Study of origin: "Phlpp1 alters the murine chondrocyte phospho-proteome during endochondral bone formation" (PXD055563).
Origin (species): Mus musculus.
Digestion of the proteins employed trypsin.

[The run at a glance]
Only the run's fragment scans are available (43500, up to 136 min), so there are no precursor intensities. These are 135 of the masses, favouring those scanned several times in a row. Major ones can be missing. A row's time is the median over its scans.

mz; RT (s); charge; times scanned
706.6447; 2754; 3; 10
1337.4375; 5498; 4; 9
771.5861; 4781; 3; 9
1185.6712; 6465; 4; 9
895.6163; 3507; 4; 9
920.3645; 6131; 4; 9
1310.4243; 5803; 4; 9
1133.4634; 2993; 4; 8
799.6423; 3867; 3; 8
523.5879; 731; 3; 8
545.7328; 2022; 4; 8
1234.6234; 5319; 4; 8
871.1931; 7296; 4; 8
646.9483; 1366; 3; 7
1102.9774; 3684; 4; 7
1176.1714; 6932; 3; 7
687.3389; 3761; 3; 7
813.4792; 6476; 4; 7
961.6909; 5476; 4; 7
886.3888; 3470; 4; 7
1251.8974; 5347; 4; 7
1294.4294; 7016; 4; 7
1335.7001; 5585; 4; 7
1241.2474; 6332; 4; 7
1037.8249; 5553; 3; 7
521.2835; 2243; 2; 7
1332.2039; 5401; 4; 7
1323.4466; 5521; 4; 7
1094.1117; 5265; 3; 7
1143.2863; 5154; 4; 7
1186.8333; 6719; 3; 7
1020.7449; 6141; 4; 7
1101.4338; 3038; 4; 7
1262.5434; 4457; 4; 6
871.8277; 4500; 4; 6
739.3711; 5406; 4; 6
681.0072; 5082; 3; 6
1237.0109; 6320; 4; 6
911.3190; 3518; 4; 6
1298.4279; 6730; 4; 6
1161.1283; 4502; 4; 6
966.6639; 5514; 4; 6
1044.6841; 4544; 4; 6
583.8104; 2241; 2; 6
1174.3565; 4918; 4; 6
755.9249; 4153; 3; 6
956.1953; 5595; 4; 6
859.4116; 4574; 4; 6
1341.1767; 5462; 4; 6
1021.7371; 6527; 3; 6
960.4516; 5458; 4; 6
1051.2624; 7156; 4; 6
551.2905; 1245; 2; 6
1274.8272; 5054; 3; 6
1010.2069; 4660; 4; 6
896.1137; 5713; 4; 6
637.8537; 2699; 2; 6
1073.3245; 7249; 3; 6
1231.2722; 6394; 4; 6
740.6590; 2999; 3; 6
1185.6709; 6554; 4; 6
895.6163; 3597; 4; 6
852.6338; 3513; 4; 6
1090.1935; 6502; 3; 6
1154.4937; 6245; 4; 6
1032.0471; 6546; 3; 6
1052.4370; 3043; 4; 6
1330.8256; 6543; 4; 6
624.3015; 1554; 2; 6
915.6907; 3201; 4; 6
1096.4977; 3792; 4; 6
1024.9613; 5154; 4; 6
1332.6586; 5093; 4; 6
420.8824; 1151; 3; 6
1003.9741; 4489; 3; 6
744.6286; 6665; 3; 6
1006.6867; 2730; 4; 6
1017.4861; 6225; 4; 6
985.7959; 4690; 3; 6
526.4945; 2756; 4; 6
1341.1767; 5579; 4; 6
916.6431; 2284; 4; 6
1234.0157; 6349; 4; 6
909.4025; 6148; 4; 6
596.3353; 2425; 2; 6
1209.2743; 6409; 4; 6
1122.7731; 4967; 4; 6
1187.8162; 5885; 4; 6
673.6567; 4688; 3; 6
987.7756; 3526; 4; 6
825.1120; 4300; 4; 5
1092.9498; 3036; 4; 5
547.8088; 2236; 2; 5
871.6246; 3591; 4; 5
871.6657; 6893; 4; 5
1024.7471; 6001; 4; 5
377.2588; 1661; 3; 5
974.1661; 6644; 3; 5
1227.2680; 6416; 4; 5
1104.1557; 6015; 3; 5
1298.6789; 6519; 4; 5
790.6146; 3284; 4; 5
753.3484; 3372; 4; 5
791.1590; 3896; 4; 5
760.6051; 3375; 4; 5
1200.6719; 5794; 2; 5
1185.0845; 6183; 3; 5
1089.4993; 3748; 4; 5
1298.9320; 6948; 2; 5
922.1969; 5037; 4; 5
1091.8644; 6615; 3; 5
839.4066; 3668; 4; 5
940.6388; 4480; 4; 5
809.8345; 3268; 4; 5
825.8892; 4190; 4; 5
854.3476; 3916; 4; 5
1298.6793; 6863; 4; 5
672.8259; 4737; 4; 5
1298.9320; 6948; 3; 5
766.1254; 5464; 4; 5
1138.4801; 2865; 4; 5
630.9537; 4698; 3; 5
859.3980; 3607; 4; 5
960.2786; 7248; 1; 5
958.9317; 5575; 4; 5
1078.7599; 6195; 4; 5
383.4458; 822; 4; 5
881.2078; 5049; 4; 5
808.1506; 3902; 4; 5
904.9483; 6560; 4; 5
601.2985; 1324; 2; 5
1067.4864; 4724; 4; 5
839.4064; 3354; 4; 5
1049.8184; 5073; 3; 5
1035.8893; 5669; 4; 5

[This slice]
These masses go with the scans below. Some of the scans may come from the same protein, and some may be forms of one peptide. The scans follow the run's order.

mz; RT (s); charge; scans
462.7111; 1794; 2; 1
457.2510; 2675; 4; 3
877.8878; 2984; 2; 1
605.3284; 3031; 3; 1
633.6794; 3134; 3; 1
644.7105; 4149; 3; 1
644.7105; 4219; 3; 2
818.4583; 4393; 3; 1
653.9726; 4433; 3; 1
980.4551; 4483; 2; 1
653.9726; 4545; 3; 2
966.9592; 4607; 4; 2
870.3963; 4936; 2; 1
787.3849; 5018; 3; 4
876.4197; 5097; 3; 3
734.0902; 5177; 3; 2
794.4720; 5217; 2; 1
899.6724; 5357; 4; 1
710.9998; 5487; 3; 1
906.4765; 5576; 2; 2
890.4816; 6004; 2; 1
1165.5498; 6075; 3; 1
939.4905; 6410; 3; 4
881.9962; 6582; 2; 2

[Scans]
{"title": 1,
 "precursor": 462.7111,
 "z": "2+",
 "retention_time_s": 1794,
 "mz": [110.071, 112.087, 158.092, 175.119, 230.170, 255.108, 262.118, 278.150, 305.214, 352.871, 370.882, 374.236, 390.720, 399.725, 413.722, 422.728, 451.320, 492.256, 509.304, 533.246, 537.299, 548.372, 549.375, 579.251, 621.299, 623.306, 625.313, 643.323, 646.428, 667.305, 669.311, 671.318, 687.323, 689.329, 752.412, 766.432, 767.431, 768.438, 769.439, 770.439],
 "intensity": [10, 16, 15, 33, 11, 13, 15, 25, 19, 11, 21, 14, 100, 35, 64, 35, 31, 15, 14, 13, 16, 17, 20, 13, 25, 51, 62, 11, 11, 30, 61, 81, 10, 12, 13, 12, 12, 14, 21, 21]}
Likeliest peptide: unknown

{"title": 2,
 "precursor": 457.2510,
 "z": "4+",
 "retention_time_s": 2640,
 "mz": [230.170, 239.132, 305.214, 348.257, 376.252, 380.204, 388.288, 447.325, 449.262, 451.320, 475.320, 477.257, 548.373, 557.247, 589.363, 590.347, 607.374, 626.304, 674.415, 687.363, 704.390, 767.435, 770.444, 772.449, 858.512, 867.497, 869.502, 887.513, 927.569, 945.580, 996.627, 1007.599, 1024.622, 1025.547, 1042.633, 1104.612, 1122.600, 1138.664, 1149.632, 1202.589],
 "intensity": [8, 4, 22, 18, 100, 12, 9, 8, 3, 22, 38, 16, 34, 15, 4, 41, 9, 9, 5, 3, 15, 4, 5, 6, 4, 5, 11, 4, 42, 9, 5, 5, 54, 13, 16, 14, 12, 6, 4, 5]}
Likeliest peptide: [TMTpro]-AVDNPPRGS[Phospho]PK[TMTpro]
Confidence in the match: 99%
Peak annotations:
- intact tag, 305.21
- a1, 348.26
- b1, 376.25
- a2, 447.33
- y1, 451.32
- b2, 475.32
- y2, 548.37
- b3, 590.35
- y4-H3PO4, 674.42
- b4-NH3, 687.36
- b4, 704.39
- y6-H3PO4, 927.57
- y7-H3PO4, 1024.62
- y6, 1025.55
- y7, 1122.60
- y8-H3PO4, 1138.66

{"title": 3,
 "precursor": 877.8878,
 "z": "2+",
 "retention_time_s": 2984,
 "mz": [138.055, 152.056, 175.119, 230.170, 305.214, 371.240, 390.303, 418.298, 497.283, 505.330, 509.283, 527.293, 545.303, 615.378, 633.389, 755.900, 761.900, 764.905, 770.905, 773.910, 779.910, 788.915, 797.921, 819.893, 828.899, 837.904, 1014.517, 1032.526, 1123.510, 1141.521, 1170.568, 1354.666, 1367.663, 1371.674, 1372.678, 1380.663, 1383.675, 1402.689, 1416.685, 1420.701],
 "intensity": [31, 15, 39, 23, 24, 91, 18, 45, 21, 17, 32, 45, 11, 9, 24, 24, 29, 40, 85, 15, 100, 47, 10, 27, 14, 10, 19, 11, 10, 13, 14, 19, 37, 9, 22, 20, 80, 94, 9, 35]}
Likeliest peptide: [TMTpro]-LSQS[Phospho]SQDSS[Phospho]PVR
Confidence in the match: 45%
Close rivals: [TMTpro]-LSQSS[Phospho]QDSS[Phospho]PVR 40%; [TMTpro]-LSQS[Phospho]SQDS[Phospho]SPVR 5%
Localization is not certain.
Peak annotations (first sequence):
- y1, 175.12
- intact tag, 305.21
- y3, 371.24
- a1, 390.30
- b1, 418.30
- b2, 505.33
- y5-H3PO4, 527.29
- b3-H2O, 615.38
- b3, 633.39
- p-H3PO4 2+, 828.90
- b7-H3PO4, 1032.53

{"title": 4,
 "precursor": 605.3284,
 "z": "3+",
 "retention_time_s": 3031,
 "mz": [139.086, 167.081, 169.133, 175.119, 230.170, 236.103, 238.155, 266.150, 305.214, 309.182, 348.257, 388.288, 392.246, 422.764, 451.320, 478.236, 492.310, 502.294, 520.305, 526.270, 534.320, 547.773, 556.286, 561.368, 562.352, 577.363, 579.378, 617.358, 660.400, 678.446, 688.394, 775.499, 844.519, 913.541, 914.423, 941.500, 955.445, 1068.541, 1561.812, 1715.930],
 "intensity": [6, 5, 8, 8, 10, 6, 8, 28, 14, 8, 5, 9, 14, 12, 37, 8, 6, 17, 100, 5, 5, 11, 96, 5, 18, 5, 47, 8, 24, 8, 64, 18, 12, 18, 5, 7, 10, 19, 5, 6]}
Likeliest peptide: [TMTpro]-SQPAPSS[Phospho]PVQK[TMTpro]
Confidence in the match: 95%
Peak annotations:
- PAP internal, 266.15
- intact tag, 305.21
- b1, 392.25
- y5-H3PO4 2+, 422.76
- y1, 451.32
- a2, 492.31
- b2-H2O, 502.29
- b2, 520.31
- y2-H2O, 561.37
- y2-NH3, 562.35
- y2, 579.38
- b3, 617.36
- a4, 660.40
- y3, 678.45
- b4, 688.39
- y4, 775.50
- y5-H3PO4, 844.52
- b7-H3PO4, 941.50

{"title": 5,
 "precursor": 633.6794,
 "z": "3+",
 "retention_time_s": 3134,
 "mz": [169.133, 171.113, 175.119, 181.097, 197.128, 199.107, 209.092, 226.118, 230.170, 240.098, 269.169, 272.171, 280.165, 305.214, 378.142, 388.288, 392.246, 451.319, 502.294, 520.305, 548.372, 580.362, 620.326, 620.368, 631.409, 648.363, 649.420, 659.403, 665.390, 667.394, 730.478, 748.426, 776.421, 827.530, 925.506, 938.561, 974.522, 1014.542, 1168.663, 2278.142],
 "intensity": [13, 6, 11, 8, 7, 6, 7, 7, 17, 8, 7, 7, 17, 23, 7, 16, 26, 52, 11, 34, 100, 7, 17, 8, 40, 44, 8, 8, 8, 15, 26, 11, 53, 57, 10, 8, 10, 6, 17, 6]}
Likeliest peptide: [TMTpro]-SQQQPTPVT[Phospho]PK[TMTpro]
Confidence in the match: 99%
Peak annotations:
- PV-CO internal, 169.13
- PT-CO internal, 171.11
- PT-H2O internal, 181.10
- PV internal, 197.13
- PT internal, 199.11
- QP internal, 226.12
- intact tag, 305.21
- PVT[Phospho] internal, 378.14
- b1, 392.25
- y1, 451.32
- b2-H2O, 502.29
- b2, 520.31
- y2, 548.37
- a3, 620.37
- y3-H3PO4, 631.41
- b3, 648.36
- y4-H3PO4, 730.48
- a4, 748.43
- b4, 776.42
- y5-H3PO4, 827.53
- y5, 925.51
- b6, 974.52

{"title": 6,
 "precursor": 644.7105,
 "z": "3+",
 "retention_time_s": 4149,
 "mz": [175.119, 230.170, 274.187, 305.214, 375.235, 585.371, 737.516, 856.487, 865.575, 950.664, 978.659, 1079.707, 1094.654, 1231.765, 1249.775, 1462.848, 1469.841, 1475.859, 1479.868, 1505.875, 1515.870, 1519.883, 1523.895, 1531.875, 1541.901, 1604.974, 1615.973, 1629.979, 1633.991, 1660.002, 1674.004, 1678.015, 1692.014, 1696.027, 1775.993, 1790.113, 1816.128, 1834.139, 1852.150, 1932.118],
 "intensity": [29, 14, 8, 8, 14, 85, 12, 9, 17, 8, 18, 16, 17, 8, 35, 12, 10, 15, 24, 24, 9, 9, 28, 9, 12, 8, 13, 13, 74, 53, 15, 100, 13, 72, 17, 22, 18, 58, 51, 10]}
Likeliest peptide: [TMTpro]-K[TMTpro]QITTS[Phospho]PITVR
Confidence in the match: 90%
Close rivals: [TMTpro]-K[TMTpro]QITT[Phospho]SPITVR 10%
Localization is not certain.
Peak annotations (first sequence):
- y1, 175.12
- y2, 274.19
- intact tag, 305.21
- y3, 375.24
- y5, 585.37
- b1, 737.52
- y8-H3PO4, 856.49
- b2, 865.58
- a3, 950.66
- b3, 978.66
- b4, 1079.71
- b6-H3PO4, 1249.78
- p, 1932.12

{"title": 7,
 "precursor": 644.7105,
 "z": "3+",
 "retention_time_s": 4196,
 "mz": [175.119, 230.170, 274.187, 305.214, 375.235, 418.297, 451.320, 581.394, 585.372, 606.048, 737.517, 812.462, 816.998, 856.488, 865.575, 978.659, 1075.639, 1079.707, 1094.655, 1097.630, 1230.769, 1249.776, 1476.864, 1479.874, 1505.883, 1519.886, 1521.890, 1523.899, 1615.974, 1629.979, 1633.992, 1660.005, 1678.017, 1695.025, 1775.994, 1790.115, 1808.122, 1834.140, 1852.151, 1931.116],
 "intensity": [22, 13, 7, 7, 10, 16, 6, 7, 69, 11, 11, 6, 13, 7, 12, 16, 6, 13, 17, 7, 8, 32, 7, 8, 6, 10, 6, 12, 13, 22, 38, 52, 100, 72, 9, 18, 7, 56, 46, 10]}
The same precursor as scan 6. Shared peaks include scan 6's b1, b2, b3, b4, y1, y2, y3 and y5.
Likeliest peptide: [TMTpro]-K[TMTpro]QITTS[Phospho]PITVR
Confidence in the match: 90%
Close rivals: [TMTpro]-K[TMTpro]QITT[Phospho]SPITVR 10%
Localization is not certain.
Peak annotations (first sequence):
- y1, 175.12
- y2, 274.19
- intact tag, 305.21
- y3, 375.24
- y5, 585.37
- b1, 737.52
- y8-H3PO4, 856.49
- b2, 865.58
- b3, 978.66
- b4, 1079.71
- y10-H3PO4, 1097.63
- b6-H3PO4, 1249.78

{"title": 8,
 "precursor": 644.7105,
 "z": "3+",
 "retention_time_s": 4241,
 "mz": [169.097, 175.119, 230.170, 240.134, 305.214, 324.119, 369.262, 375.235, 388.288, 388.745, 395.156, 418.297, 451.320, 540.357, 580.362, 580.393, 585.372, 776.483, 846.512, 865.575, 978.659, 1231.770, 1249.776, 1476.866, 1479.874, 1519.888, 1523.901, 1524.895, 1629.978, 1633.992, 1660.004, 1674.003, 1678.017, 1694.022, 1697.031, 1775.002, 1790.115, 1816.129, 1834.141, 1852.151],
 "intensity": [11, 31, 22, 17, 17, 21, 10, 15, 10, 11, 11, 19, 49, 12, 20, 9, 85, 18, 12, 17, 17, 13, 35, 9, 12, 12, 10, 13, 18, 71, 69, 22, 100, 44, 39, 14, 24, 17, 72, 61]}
The same precursor as scan 6, but 2 min later. The peaks in common include scan 6's b2, b3, y1, y3 and y5.
Likeliest peptide: [TMTpro]-K[TMTpro]QITTS[Phospho]PITVR
Confidence in the match: 85%
Close rivals: [TMTpro]-K[TMTpro]QITT[Phospho]SPITVR 10%
Localization is not certain.
Peak annotations (first sequence):
- y1, 175.12
- intact tag, 305.21
- b1 2+, 369.26
- y3, 375.24
- b4 2+, 540.36
- y5, 585.37
- b2, 865.58
- b3, 978.66
- b6-H3PO4, 1249.78

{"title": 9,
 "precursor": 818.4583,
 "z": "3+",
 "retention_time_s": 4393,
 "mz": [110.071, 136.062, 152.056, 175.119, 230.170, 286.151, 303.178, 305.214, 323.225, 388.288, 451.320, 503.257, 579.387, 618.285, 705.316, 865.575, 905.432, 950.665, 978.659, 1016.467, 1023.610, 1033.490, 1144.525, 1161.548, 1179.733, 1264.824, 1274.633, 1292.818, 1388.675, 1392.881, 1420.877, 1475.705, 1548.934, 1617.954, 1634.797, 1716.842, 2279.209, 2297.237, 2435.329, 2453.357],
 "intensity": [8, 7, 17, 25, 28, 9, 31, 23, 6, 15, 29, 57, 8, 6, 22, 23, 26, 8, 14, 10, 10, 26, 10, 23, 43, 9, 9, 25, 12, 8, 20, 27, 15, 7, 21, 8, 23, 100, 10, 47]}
Likeliest peptide: [TMTpro]-K[TMTpro]QISNLQQSISDAEQR
Confidence in the match: 99%
Peak annotations:
- y1, 175.12
- y2-NH3, 286.15
- y2, 303.18
- intact tag, 305.21
- y4, 503.26
- y5, 618.29
- y6, 705.32
- b2, 865.58
- y8, 905.43
- a3, 950.67
- b3, 978.66
- y9-NH3, 1016.47
- y9, 1033.49
- y10-NH3, 1144.53
- y10, 1161.55
- b5, 1179.73
- a6, 1264.82
- y11, 1274.63
- b6, 1292.82
- y12, 1388.68
- a7, 1392.88
- b7, 1420.88
- y13, 1475.71
- b8, 1548.93
- b9-H2O, 1617.95
- y15, 1716.84
- p, 2453.36

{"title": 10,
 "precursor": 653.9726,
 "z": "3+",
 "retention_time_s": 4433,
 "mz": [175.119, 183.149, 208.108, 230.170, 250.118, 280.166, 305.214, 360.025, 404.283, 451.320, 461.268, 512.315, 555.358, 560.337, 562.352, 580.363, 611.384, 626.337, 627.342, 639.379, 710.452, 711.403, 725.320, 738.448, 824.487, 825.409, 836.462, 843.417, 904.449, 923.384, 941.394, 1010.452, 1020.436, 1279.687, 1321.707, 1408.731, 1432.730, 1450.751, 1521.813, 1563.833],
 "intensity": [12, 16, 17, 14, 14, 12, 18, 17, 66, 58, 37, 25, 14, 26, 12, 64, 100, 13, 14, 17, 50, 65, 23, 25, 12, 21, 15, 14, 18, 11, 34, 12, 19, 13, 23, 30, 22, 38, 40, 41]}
Likeliest peptide: [TMTpro]-SS[Phospho]PSES[Phospho]PLMEK[TMTpro]
Confidence in the match: 35%
Close rivals: [TMTpro]-S[Phospho]S[Phospho]PSESPLMEK[TMTpro] 30%; [TMTpro]-SS[Phospho]PS[Phospho]ESPLMEK[TMTpro] 25%
Localization is not certain.
Peak annotations (first sequence):
- intact tag, 305.21
- y1, 451.32
- y2-H2O, 562.35
- y2, 580.36
- y3, 711.40
- b4-H2O, 725.32
- y4, 824.49
- b6-H3PO4, 941.39

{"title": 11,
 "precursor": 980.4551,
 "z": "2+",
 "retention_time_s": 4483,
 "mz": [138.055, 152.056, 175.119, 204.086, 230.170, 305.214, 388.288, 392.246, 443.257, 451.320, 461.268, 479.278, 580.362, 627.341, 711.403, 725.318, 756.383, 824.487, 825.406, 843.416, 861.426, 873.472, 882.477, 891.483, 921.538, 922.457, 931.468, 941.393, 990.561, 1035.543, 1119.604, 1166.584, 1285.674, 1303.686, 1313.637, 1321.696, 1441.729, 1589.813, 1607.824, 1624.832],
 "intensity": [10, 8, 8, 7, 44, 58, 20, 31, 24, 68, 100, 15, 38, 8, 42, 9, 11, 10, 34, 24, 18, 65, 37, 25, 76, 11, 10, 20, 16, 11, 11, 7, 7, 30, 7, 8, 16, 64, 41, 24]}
Likeliest peptide: [TMTpro]-SS[Phospho]PSES[Phospho]PLMEK[TMTpro]
Confidence in the match: 80%
Close rivals: [TMTpro]-SSPS[Phospho]ES[Phospho]PLMEK[TMTpro] 15%
Localization is not certain.
Peak annotations (first sequence):
- intact tag, 305.21
- b1, 392.25
- y1, 451.32
- y2, 580.36
- y3, 711.40
- b4-H2O, 725.32
- y4, 824.49
- y5, 921.54
- p-H3PO4 2+, 931.47
- b6-H3PO4, 941.39
- y6-H3PO4, 990.56
- y7-H3PO4, 1119.60
- y9-H3PO4, 1303.69

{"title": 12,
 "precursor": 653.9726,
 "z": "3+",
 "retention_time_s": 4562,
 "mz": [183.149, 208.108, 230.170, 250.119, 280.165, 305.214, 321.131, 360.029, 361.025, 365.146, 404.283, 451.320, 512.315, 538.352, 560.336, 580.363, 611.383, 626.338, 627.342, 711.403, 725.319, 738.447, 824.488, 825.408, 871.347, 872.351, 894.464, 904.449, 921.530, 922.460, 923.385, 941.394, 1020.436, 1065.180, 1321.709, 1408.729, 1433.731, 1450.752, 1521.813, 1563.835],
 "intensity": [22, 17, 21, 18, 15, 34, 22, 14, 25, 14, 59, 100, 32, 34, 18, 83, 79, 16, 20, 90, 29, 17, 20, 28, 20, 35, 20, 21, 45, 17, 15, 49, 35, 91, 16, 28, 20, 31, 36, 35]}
Likeliest peptide: [TMTpro]-SS[Phospho]PSES[Phospho]PLMEK[TMTpro]
Confidence in the match: 60%
Close rivals: [TMTpro]-S[Phospho]S[Phospho]PSESPLMEK[TMTpro] 15%; [TMTpro]-SS[Phospho]PS[Phospho]ESPLMEK[TMTpro] 10%; [TMTpro]-S[Phospho]SPSES[Phospho]PLMEK[TMTpro] 10%
Localization is not certain.
Peak annotations (first sequence):
- intact tag, 305.21
- y1, 451.32
- y2, 580.36
- y3, 711.40
- b4-H2O, 725.32
- y4, 824.49
- b6-H3PO4, 941.39

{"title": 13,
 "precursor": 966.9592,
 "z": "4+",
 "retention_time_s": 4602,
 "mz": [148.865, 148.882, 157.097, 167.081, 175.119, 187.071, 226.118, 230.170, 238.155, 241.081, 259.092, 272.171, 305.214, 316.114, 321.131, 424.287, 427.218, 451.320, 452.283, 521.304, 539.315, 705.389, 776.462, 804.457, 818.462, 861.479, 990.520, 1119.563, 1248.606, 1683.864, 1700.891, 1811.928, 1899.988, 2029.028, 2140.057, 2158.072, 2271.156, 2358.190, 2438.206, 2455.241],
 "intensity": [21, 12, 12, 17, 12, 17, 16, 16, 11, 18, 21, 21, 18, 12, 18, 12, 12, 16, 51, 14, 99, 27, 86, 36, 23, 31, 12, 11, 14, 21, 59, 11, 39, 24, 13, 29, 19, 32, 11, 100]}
Likeliest peptide: [TMTpro]-FSPS[Phospho]VGEEEPSLEEAQPQQQQQQPM[Oxidation]NIRPR
Confidence in the match: 85%
Peak annotations:
- y1, 175.12
- y2, 272.17
- intact tag, 305.21
- GEE internal, 316.11
- a1, 424.29
- EPSL internal, 427.22
- b1, 452.28
- b2-H2O, 521.30
- b2, 539.32
- b4-H3PO4, 705.39
- b5-H3PO4, 804.46
- b6-H3PO4, 861.48
- b7-H3PO4, 990.52
- b8-H3PO4, 1119.56
- b9-H3PO4, 1248.61
- y14-CH4SO, 1700.89
- y16-CH4SO, 1899.99
- y17-CH4SO, 2029.03
- y18-CH4SO, 2158.07
- y19-CH4SO, 2271.16
- y20-CH4SO, 2358.19
- y21-CH4SO, 2455.24

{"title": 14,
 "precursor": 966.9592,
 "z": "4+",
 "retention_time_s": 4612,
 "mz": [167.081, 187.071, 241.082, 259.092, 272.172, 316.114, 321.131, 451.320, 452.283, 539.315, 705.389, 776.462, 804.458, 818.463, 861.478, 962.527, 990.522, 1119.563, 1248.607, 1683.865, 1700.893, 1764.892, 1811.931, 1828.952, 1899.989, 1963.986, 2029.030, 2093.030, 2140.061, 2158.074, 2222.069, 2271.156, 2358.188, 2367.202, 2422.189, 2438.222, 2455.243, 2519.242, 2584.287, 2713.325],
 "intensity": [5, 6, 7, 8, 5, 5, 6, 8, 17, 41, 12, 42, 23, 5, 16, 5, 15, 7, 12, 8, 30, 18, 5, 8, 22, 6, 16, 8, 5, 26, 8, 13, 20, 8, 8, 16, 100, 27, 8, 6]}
Same precursor as scan 13 and at about the same time. Shared peaks include that scan's b1, b2 and y2.
Likeliest peptide: [TMTpro]-FSPS[Phospho]VGEEEPSLEEAQPQQQQQQPM[Oxidation]NIRPR
Confidence in the match: 90%
Peak annotations:
- y2, 272.17
- GEE internal, 316.11
- b1, 452.28
- b2, 539.32
- b4-H3PO4, 705.39
- b5-H3PO4, 804.46
- b6-H3PO4, 861.48
- b7-H3PO4, 990.52
- b8-H3PO4, 1119.56
- b9-H3PO4, 1248.61
- y14-CH4SO, 1700.89
- y14, 1764.89
- y15-CH4SO, 1828.95
- y16-CH4SO, 1899.99
- y16, 1963.99
- y17-CH4SO, 2029.03
- y17, 2093.03
- y18-CH4SO, 2158.07
- y18, 2222.07
- y19-CH4SO, 2271.16
- y20-CH4SO, 2358.19
- y20, 2422.19
- y21-CH4SO, 2455.24
- y21, 2519.24
- y22-CH4SO, 2584.29
- y23-CH4SO, 2713.33

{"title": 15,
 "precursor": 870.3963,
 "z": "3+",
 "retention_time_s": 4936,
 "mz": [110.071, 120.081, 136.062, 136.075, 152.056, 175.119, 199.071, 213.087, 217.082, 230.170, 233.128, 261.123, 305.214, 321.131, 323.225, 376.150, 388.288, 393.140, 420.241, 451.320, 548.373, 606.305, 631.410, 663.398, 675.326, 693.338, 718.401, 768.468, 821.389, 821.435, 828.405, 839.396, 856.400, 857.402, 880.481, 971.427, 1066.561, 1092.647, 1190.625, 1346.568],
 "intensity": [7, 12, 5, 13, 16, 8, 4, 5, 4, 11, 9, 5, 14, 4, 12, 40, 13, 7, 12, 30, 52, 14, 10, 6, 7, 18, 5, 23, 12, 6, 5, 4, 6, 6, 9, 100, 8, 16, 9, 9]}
Likeliest peptide: not identified

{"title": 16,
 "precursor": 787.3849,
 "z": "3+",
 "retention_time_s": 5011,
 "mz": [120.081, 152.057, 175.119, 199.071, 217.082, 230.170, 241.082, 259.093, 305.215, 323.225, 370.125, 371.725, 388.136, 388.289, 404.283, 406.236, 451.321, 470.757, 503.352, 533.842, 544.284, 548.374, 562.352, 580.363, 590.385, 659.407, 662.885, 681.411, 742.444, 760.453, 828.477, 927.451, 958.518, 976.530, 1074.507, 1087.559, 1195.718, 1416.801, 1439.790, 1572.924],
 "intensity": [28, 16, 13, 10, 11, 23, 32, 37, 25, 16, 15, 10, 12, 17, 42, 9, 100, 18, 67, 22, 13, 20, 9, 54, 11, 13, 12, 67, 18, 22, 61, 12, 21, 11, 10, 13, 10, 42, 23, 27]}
Likeliest peptide: [TMTpro]-VVSS[Phospho]TSEEEEAFTEK[TMTpro]
Confidence in the match: 80%
Close rivals: [TMTpro]-VVSST[Phospho]SEEEEAFTEK[TMTpro] 10%; [TMTpro]-VVSSTS[Phospho]EEEEAFTEK[TMTpro] 10%
Localization is not certain.
Peak annotations (first sequence):
- immonium F, 120.08
- SE-H2O internal, 199.07
- SE internal, 217.08
- EE-H2O internal, 241.08
- EE internal, 259.09
- intact tag, 305.22
- EEE-H2O internal, 370.13
- EEE internal, 388.14
- b1, 404.28
- y1, 451.32
- b2, 503.35
- y2-H2O, 562.35
- y2, 580.36
- b3, 590.39
- b4-H3PO4, 659.41
- y3, 681.41
- b5-H3PO4, 760.45
- y4, 828.48
- b6-H2O, 927.45
- b7-H3PO4, 976.53
- b7, 1074.51

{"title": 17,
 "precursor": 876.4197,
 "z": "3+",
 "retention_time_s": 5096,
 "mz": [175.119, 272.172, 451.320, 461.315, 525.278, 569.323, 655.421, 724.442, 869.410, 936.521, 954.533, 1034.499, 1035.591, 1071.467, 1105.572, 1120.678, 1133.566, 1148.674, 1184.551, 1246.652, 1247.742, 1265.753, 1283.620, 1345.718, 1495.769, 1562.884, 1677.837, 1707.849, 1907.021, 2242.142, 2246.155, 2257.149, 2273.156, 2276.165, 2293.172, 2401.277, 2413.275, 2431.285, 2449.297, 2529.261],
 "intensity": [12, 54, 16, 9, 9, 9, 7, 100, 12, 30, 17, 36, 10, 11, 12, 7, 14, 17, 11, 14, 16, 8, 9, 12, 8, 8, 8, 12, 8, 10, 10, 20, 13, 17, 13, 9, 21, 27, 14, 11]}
Likeliest peptide: [TMTpro]-RPPS[Phospho]PDVIVLSDSEQPSS[Phospho]PR
Confidence in the match: 90%
Close rivals: [TMTpro]-RPPS[Phospho]PDVIVLSDSEQPS[Phospho]SPR 10%
Localization is not certain.
Peak annotations (first sequence):
- y1, 175.12
- y2, 272.17
- b1, 461.32
- y5-H3PO4, 525.28
- b3, 655.42
- b4-H3PO4, 724.44
- y8-H3PO4, 869.41
- b6-H3PO4, 936.52
- b6, 1034.50
- b7-H3PO4, 1035.59
- y10-H3PO4, 1071.47
- a7, 1105.57
- b7, 1133.57
- b8-H3PO4, 1148.67
- y11-H3PO4, 1184.55
- b8, 1246.65
- b9-H3PO4, 1247.74
- y12-H3PO4, 1283.62
- b9, 1345.72
- y14-H3PO4, 1495.77
- b12-H3PO4, 1562.88
- y16-H3PO4, 1707.85
- b15-H3PO4, 1907.02

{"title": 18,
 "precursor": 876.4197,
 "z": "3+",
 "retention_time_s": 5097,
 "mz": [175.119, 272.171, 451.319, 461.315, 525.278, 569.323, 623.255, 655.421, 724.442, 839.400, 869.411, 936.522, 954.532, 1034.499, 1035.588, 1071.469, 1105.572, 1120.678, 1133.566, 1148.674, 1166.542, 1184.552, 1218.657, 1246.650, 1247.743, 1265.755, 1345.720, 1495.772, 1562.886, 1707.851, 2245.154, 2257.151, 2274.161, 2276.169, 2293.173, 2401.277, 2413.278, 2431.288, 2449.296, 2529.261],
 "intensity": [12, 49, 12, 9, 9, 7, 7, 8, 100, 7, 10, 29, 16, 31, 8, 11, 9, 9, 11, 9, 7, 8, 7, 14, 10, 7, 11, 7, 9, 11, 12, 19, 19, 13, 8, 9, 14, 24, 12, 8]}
Same precursor as scan 17 and at about the same time. Shared peaks include scan 17's b1, b3, b6, b7, b8, b9, y1 and y2.
Likeliest peptide: [TMTpro]-RPPS[Phospho]PDVIVLSDSEQPSS[Phospho]PR
Confidence in the match: 95%
Close rivals: [TMTpro]-RPPS[Phospho]PDVIVLSDSEQPS[Phospho]SPR 5%
Localization is not certain.
Peak annotations (first sequence):
- y1, 175.12
- y2, 272.17
- b1, 461.32
- y5-H3PO4, 525.28
- y5, 623.26
- b3, 655.42
- b4-H3PO4, 724.44
- y8-H3PO4, 869.41
- b6-H3PO4, 936.52
- b6, 1034.50
- b7-H3PO4, 1035.59
- y10-H3PO4, 1071.47
- a7, 1105.57
- b7, 1133.57
- b8-H3PO4, 1148.67
- y11-H3PO4, 1184.55
- a8, 1218.66
- b8, 1246.65
- b9-H3PO4, 1247.74
- b9, 1345.72
- y14-H3PO4, 1495.77
- b12-H3PO4, 1562.89
- y16-H3PO4, 1707.85

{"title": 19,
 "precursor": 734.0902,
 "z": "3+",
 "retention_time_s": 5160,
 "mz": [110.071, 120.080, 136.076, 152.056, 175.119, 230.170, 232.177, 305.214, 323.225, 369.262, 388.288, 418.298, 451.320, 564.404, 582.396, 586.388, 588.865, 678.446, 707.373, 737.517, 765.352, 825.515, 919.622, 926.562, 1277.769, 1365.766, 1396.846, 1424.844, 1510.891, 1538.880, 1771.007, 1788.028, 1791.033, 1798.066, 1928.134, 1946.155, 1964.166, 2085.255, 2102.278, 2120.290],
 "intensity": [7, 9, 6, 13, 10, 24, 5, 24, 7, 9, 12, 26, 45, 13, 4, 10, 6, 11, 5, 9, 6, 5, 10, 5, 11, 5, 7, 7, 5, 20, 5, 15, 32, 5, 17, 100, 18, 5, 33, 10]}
Likeliest peptide: [TMTpro]-K[TMTpro]LS[Phospho]QETFNIK[TMTpro]
Confidence in the match: 99%
Peak annotations:
- immonium F, 120.08
- intact tag, 305.21
- b1 2+, 369.26
- y1, 451.32
- y2, 564.40
- b5-H3PO4 2+, 588.87
- y3, 678.45
- b1, 737.52
- y4, 825.52
- b3-H3PO4, 919.62
- y5, 926.56
- b6-H3PO4, 1277.77
- y9-H3PO4, 1365.77
- b7-H3PO4, 1424.84
- b8-H3PO4, 1538.88

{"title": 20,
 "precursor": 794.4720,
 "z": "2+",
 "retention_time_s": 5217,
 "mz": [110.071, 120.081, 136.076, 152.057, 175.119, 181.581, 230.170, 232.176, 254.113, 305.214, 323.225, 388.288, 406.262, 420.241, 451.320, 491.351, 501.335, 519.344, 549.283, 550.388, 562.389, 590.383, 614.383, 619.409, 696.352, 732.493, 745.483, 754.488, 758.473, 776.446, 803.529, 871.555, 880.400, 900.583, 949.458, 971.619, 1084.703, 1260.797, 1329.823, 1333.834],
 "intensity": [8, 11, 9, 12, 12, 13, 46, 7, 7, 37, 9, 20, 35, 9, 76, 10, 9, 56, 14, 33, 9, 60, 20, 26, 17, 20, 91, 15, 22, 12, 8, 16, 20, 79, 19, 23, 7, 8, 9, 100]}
Likeliest peptide: [TMTpro]-TIAPALVS[Phospho]K[TMTpro]
Confidence in the match: 98%
Peak annotations:
- intact tag, 305.21
- b1, 406.26
- y1, 451.32
- a2, 491.35
- b2-H2O, 501.34
- b2, 519.34
- a3, 562.39
- b3, 590.38
- y3-H3PO4, 619.41
- y4-H3PO4, 732.49
- p-H3PO4 2+, 745.48
- b5, 758.47
- y5-H3PO4, 803.53
- b6, 871.56
- y6-H3PO4, 900.58
- y7-H3PO4, 971.62
- y8-H3PO4, 1084.70

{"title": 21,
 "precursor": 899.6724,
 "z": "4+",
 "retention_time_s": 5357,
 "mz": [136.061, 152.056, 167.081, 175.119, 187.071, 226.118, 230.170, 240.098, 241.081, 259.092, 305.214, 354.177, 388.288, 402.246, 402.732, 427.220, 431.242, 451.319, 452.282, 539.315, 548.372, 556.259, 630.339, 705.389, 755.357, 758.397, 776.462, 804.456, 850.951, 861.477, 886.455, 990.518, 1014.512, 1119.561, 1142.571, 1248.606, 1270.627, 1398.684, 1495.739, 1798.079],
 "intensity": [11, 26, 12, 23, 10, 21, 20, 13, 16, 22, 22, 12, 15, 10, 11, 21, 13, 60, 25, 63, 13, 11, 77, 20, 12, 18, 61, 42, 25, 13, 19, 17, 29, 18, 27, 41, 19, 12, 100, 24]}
Relative to scan 13, this peptide measures about 269.15 Da lighter. Shared peaks include that scan's b1, b2 and y1.
Likeliest peptide: [TMTpro]-FSPS[Phospho]VGEEEPSLEEAQPQQQQQQPMNIR
Confidence in the match: 95%
Peak annotations:
- y1, 175.12
- GE internal, 187.07
- QP internal, 226.12
- EE-H2O internal, 241.08
- EE internal, 259.09
- intact tag, 305.21
- QPQ internal, 354.18
- y3, 402.25
- EPSL internal, 427.22
- b1, 452.28
- b2, 539.32
- PSLEE internal, 556.26
- y5, 630.34
- b4-H3PO4, 705.39
- y6, 758.40
- b5-H3PO4, 804.46
- b6-H3PO4, 861.48
- y7, 886.46
- b7-H3PO4, 990.52
- y8, 1014.51
- b8-H3PO4, 1119.56
- y9, 1142.57
- b9-H3PO4, 1248.61
- y10, 1270.63
- y11, 1398.68
- y12, 1495.74

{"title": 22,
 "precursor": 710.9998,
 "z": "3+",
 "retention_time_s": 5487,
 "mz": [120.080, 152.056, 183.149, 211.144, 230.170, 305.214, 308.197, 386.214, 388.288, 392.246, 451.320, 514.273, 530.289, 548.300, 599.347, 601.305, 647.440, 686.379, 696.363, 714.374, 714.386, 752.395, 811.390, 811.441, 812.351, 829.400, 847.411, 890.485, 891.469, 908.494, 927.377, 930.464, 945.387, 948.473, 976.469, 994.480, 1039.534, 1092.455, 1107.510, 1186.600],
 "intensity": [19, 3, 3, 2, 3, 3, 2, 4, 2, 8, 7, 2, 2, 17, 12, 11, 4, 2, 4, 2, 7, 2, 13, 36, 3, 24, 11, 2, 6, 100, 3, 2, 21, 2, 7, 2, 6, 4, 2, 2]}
Likeliest peptide: [TMTpro]-SSS[Phospho]PSDFMPPLSQGPGR
Confidence in the match: 80%
Close rivals: [TMTpro]-SS[Phospho]SPSDFMPPLSQGPGR 20%
Localization is not certain.
Peak annotations (first sequence):
- immonium F, 120.08
- PL-CO internal, 183.15
- PL internal, 211.14
- intact tag, 305.21
- PPL internal, 308.20
- y4, 386.21
- b1, 392.25
- y5, 514.27
- b3-H3PO4, 548.30
- y6, 601.31
- y7, 714.39
- y8, 811.44
- b5-H2O, 812.35
- b6-H3PO4, 847.41
- y9-H2O, 890.49
- y9-NH3, 891.47
- y9, 908.49
- b6-H2O, 927.38
- b6, 945.39
- b7-H3PO4, 994.48
- y10, 1039.53
- b7, 1092.46
- y11, 1186.60

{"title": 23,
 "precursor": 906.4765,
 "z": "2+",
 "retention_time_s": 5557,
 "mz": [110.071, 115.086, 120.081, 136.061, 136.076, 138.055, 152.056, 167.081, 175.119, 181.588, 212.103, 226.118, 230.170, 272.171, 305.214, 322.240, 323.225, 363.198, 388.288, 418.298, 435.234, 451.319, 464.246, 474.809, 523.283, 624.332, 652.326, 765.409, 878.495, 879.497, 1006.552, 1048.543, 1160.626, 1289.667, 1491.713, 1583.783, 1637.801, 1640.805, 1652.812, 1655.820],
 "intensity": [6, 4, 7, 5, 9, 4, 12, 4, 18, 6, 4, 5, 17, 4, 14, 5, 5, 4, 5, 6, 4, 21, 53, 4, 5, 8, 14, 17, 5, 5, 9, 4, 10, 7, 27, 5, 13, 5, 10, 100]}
Likeliest peptide: [TMTpro]-W[Dioxidation]ELLQQVDTSTR
Confidence in the match: 90%
Peak annotations:
- y1, 175.12
- intact tag, 305.21
- y3, 363.20
- y4, 464.25
- b1, 523.28
- a2, 624.33
- b2, 652.33
- b3, 765.41
- b4, 878.50
- b4 iso1, 879.50
- b5, 1006.55
- y10, 1160.63
- y11, 1289.67

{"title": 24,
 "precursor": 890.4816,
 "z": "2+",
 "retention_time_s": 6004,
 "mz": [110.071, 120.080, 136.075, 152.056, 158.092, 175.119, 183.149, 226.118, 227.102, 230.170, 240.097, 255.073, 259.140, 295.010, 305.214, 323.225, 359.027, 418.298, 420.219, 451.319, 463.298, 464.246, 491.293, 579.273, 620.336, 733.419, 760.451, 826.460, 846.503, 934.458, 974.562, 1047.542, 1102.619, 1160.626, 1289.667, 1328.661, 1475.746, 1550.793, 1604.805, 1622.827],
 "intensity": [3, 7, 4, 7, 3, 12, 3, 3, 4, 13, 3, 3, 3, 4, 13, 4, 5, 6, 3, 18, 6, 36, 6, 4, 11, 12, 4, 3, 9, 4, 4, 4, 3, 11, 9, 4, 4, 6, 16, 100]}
Against scan 23, this peptide measures about 31.99 Da lighter. The peaks in common include scan 23's y1, y4, y10 and y11. Moved by the same mass: scan 23's b1 to 491.29, b2 to 620.34, b3 to 733.42, b4 to 846.50, b5 to 974.56.
Likeliest peptide: [TMTpro]-WELLQQVDTSTR
Confidence in the match: 99%
Peak annotations:
- y1-NH3, 158.09
- y1, 175.12
- y2-NH3, 259.14
- intact tag, 305.21
- a1, 463.30
- y4, 464.25
- b1, 491.29
- y5, 579.27
- b2, 620.34
- b3, 733.42
- b4, 846.50
- y8, 934.46
- b5, 974.56
- y9, 1047.54
- b6, 1102.62
- y10, 1160.63
- y11, 1289.67

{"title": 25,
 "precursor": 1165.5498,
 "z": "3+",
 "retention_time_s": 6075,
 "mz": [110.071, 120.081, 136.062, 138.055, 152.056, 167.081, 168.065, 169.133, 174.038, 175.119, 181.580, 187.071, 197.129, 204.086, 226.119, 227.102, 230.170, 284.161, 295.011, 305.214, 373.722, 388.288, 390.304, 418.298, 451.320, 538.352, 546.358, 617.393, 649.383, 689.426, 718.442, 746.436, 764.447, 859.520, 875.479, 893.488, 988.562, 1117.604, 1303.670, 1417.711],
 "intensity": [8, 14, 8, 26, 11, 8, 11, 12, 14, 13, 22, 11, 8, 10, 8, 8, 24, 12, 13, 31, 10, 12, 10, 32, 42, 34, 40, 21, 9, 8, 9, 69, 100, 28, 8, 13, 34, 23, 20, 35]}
Likeliest peptide: [TMTpro]-LQAELEEGENPVSAFQS[Phospho]DGTDEPESK[TMTpro]
Confidence in the match: 55%
Close rivals: [TMTpro]-LQAELEEGENPVS[Phospho]AFQSDGTDEPESK[TMTpro] 25%; [TMTpro]-LQAELEEGENPVSAFQSDGT[Phospho]DEPESK[TMTpro] 20%
Localization is not certain.
Peak annotations (first sequence):
- immonium F, 120.08
- PV-CO internal, 169.13
- EG internal, 187.07
- PV internal, 197.13
- EP internal, 227.10
- PVS internal, 284.16
- intact tag, 305.21
- y4-H2O 2+, 373.72
- a1, 390.30
- b1, 418.30
- y1, 451.32
- y2, 538.35
- b2, 546.36
- b3, 617.39
- y3-H2O, 649.38
- a4, 718.44
- b4, 746.44
- y4, 764.45
- b5, 859.52
- y5-H2O, 875.48
- y5, 893.49
- b6, 988.56
- b7, 1117.60
- b9, 1303.67
- b10, 1417.71

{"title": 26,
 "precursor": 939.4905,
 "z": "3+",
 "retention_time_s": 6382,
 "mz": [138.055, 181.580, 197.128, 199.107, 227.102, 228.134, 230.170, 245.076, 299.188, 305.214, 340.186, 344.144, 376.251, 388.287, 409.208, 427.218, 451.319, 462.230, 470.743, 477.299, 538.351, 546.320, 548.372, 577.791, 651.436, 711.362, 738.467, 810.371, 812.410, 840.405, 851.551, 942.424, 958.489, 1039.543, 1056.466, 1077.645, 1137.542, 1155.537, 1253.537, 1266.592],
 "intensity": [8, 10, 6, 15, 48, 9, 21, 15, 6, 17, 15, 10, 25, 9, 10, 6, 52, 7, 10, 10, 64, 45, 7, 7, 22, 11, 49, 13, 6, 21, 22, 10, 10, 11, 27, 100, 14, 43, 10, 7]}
Likeliest peptide: [TMTpro]-ATS[Phospho]PSNNVDEVQIPEISLSK[TMTpro]
Confidence in the match: 98%
Peak annotations:
- PE-CO internal, 199.11
- PE internal, 227.10
- VQ internal, 228.13
- DE internal, 245.08
- intact tag, 305.21
- IPE internal, 340.19
- VDE internal, 344.14
- b1, 376.25
- PEIS internal, 427.22
- y1, 451.32
- b2, 477.30
- y2, 538.35
- b3-H3PO4, 546.32
- y3, 651.44
- y4, 738.47
- b5-H2O, 810.37
- y5, 851.55
- b6, 942.42
- b7-H3PO4, 958.49
- b7, 1056.47
- y7, 1077.65
- b8, 1155.54
- b9-NH3, 1253.54

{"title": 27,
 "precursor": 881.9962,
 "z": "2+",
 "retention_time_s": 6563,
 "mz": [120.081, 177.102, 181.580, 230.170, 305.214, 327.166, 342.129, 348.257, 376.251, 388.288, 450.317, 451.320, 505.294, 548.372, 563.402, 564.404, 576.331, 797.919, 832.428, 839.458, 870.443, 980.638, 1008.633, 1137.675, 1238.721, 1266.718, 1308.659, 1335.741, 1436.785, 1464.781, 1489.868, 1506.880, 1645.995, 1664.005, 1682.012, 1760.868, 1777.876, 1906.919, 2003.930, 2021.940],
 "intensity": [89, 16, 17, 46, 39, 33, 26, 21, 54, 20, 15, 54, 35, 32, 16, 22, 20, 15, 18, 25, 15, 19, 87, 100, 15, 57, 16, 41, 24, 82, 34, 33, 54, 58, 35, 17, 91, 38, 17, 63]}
Likeliest peptide: [TMTpro]-ASS[Phospho]LEDLVLK[TMTpro]
Confidence in the match: 70%
Close rivals: [TMTpro]-AS[Phospho]SLEDLVLK[TMTpro] 20%
Localization is not certain.
Peak annotations (first sequence):
- intact tag, 305.21
- a1, 348.26
- b1, 376.25
- y1, 451.32
- y2, 564.40

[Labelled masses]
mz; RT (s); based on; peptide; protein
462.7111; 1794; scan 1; unknown; -
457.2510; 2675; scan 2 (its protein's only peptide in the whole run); [TMTpro]-AVDNPPRGS[Phospho]PK[TMTpro]; Rpap3 (rests on one peptide)
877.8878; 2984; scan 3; [TMTpro]-LSQS[Phospho]SQDSS[Phospho]PVR (site uncertain); Kat7
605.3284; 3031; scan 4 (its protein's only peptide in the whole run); [TMTpro]-SQPAPSS[Phospho]PVQK[TMTpro]; Klf10 (rests on one peptide)
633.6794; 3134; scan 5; [TMTpro]-SQQQPTPVT[Phospho]PK[TMTpro]; Kat7
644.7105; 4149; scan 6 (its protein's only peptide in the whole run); [TMTpro]-K[TMTpro]QITTS[Phospho]PITVR (site uncertain); Lats1 (rests on one peptide)
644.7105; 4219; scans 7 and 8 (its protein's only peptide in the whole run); [TMTpro]-K[TMTpro]QITTS[Phospho]PITVR (site uncertain); Lats1 (rests on one peptide)
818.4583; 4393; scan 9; [TMTpro]-K[TMTpro]QISNLQQSISDAEQR; KRT1 of Homo sapiens (or a close relative), a contaminant
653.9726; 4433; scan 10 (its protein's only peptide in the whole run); [TMTpro]-SS[Phospho]PSES[Phospho]PLMEK[TMTpro] (site uncertain); Slc20a1 (rests on one peptide)
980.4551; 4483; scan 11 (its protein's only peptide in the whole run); [TMTpro]-SS[Phospho]PSES[Phospho]PLMEK[TMTpro] (site uncertain); Slc20a1 (rests on one peptide)
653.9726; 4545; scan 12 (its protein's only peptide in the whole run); [TMTpro]-SS[Phospho]PSES[Phospho]PLMEK[TMTpro] (site uncertain); Slc20a1 (rests on one peptide)
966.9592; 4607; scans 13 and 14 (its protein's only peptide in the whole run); [TMTpro]-FSPS[Phospho]VGEEEPSLEEAQPQQQQQQPM[Oxidation]NIRPR; Nrk (rests on one peptide)
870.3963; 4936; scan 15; unknown; -
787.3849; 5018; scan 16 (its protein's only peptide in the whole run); [TMTpro]-VVSS[Phospho]TSEEEEAFTEK[TMTpro] (site uncertain); Oxr1 (rests on one peptide)
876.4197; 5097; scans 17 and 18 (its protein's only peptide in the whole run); [TMTpro]-RPPS[Phospho]PDVIVLSDSEQPSS[Phospho]PR (site uncertain); Gatad2a (rests on one peptide)
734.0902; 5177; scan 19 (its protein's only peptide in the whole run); [TMTpro]-K[TMTpro]LS[Phospho]QETFNIK[TMTpro]; Nbn (rests on one peptide)
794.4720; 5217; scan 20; [TMTpro]-TIAPALVS[Phospho]K[TMTpro]; Eno1
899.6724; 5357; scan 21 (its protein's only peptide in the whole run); [TMTpro]-FSPS[Phospho]VGEEEPSLEEAQPQQQQQQPMNIR; Nrk (rests on one peptide)
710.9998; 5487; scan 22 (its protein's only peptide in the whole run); [TMTpro]-SSS[Phospho]PSDFMPPLSQGPGR (site uncertain); Usp54 (rests on one peptide)
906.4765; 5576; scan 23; [TMTpro]-W[Dioxidation]ELLQQVDTSTR; KRT1 of Homo sapiens (or a close relative), a contaminant
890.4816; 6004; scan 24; [TMTpro]-WELLQQVDTSTR; KRT1 of Homo sapiens (or a close relative), a contaminant
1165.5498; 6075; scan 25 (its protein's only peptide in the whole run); [TMTpro]-LQAELEEGENPVSAFQS[Phospho]DGTDEPESK[TMTpro] (site uncertain); Smg5 (rests on one peptide)
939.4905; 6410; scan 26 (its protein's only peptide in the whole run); [TMTpro]-ATS[Phospho]PSNNVDEVQIPEISLSK[TMTpro]; Knop1 (rests on one peptide)
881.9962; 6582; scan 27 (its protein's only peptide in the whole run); [TMTpro]-ASS[Phospho]LEDLVLK[TMTpro] (site uncertain); Skic2 (rests on one peptide)

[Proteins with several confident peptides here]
- Scans 3 and 5: 2 peptides of Histone acetyltransferase KAT7 (Kat7, Q5SVQ0). These scans cover residues 51-62 and 82-92 of its 613 residues.
- Scans 9, 23 and 24: 2 peptides of Keratin, type II cytoskeletal 1 (KRT1, P04264, Homo sapiens), a common contaminant. These scans cover residues 212-223 and 417-432 of its 644 residues.
- Scans 13, 14 and 21: 2 peptides of Nik-related protein kinase (Nrk, Q9R0G8). These scans cover residues 791-820 of its 1455 residues.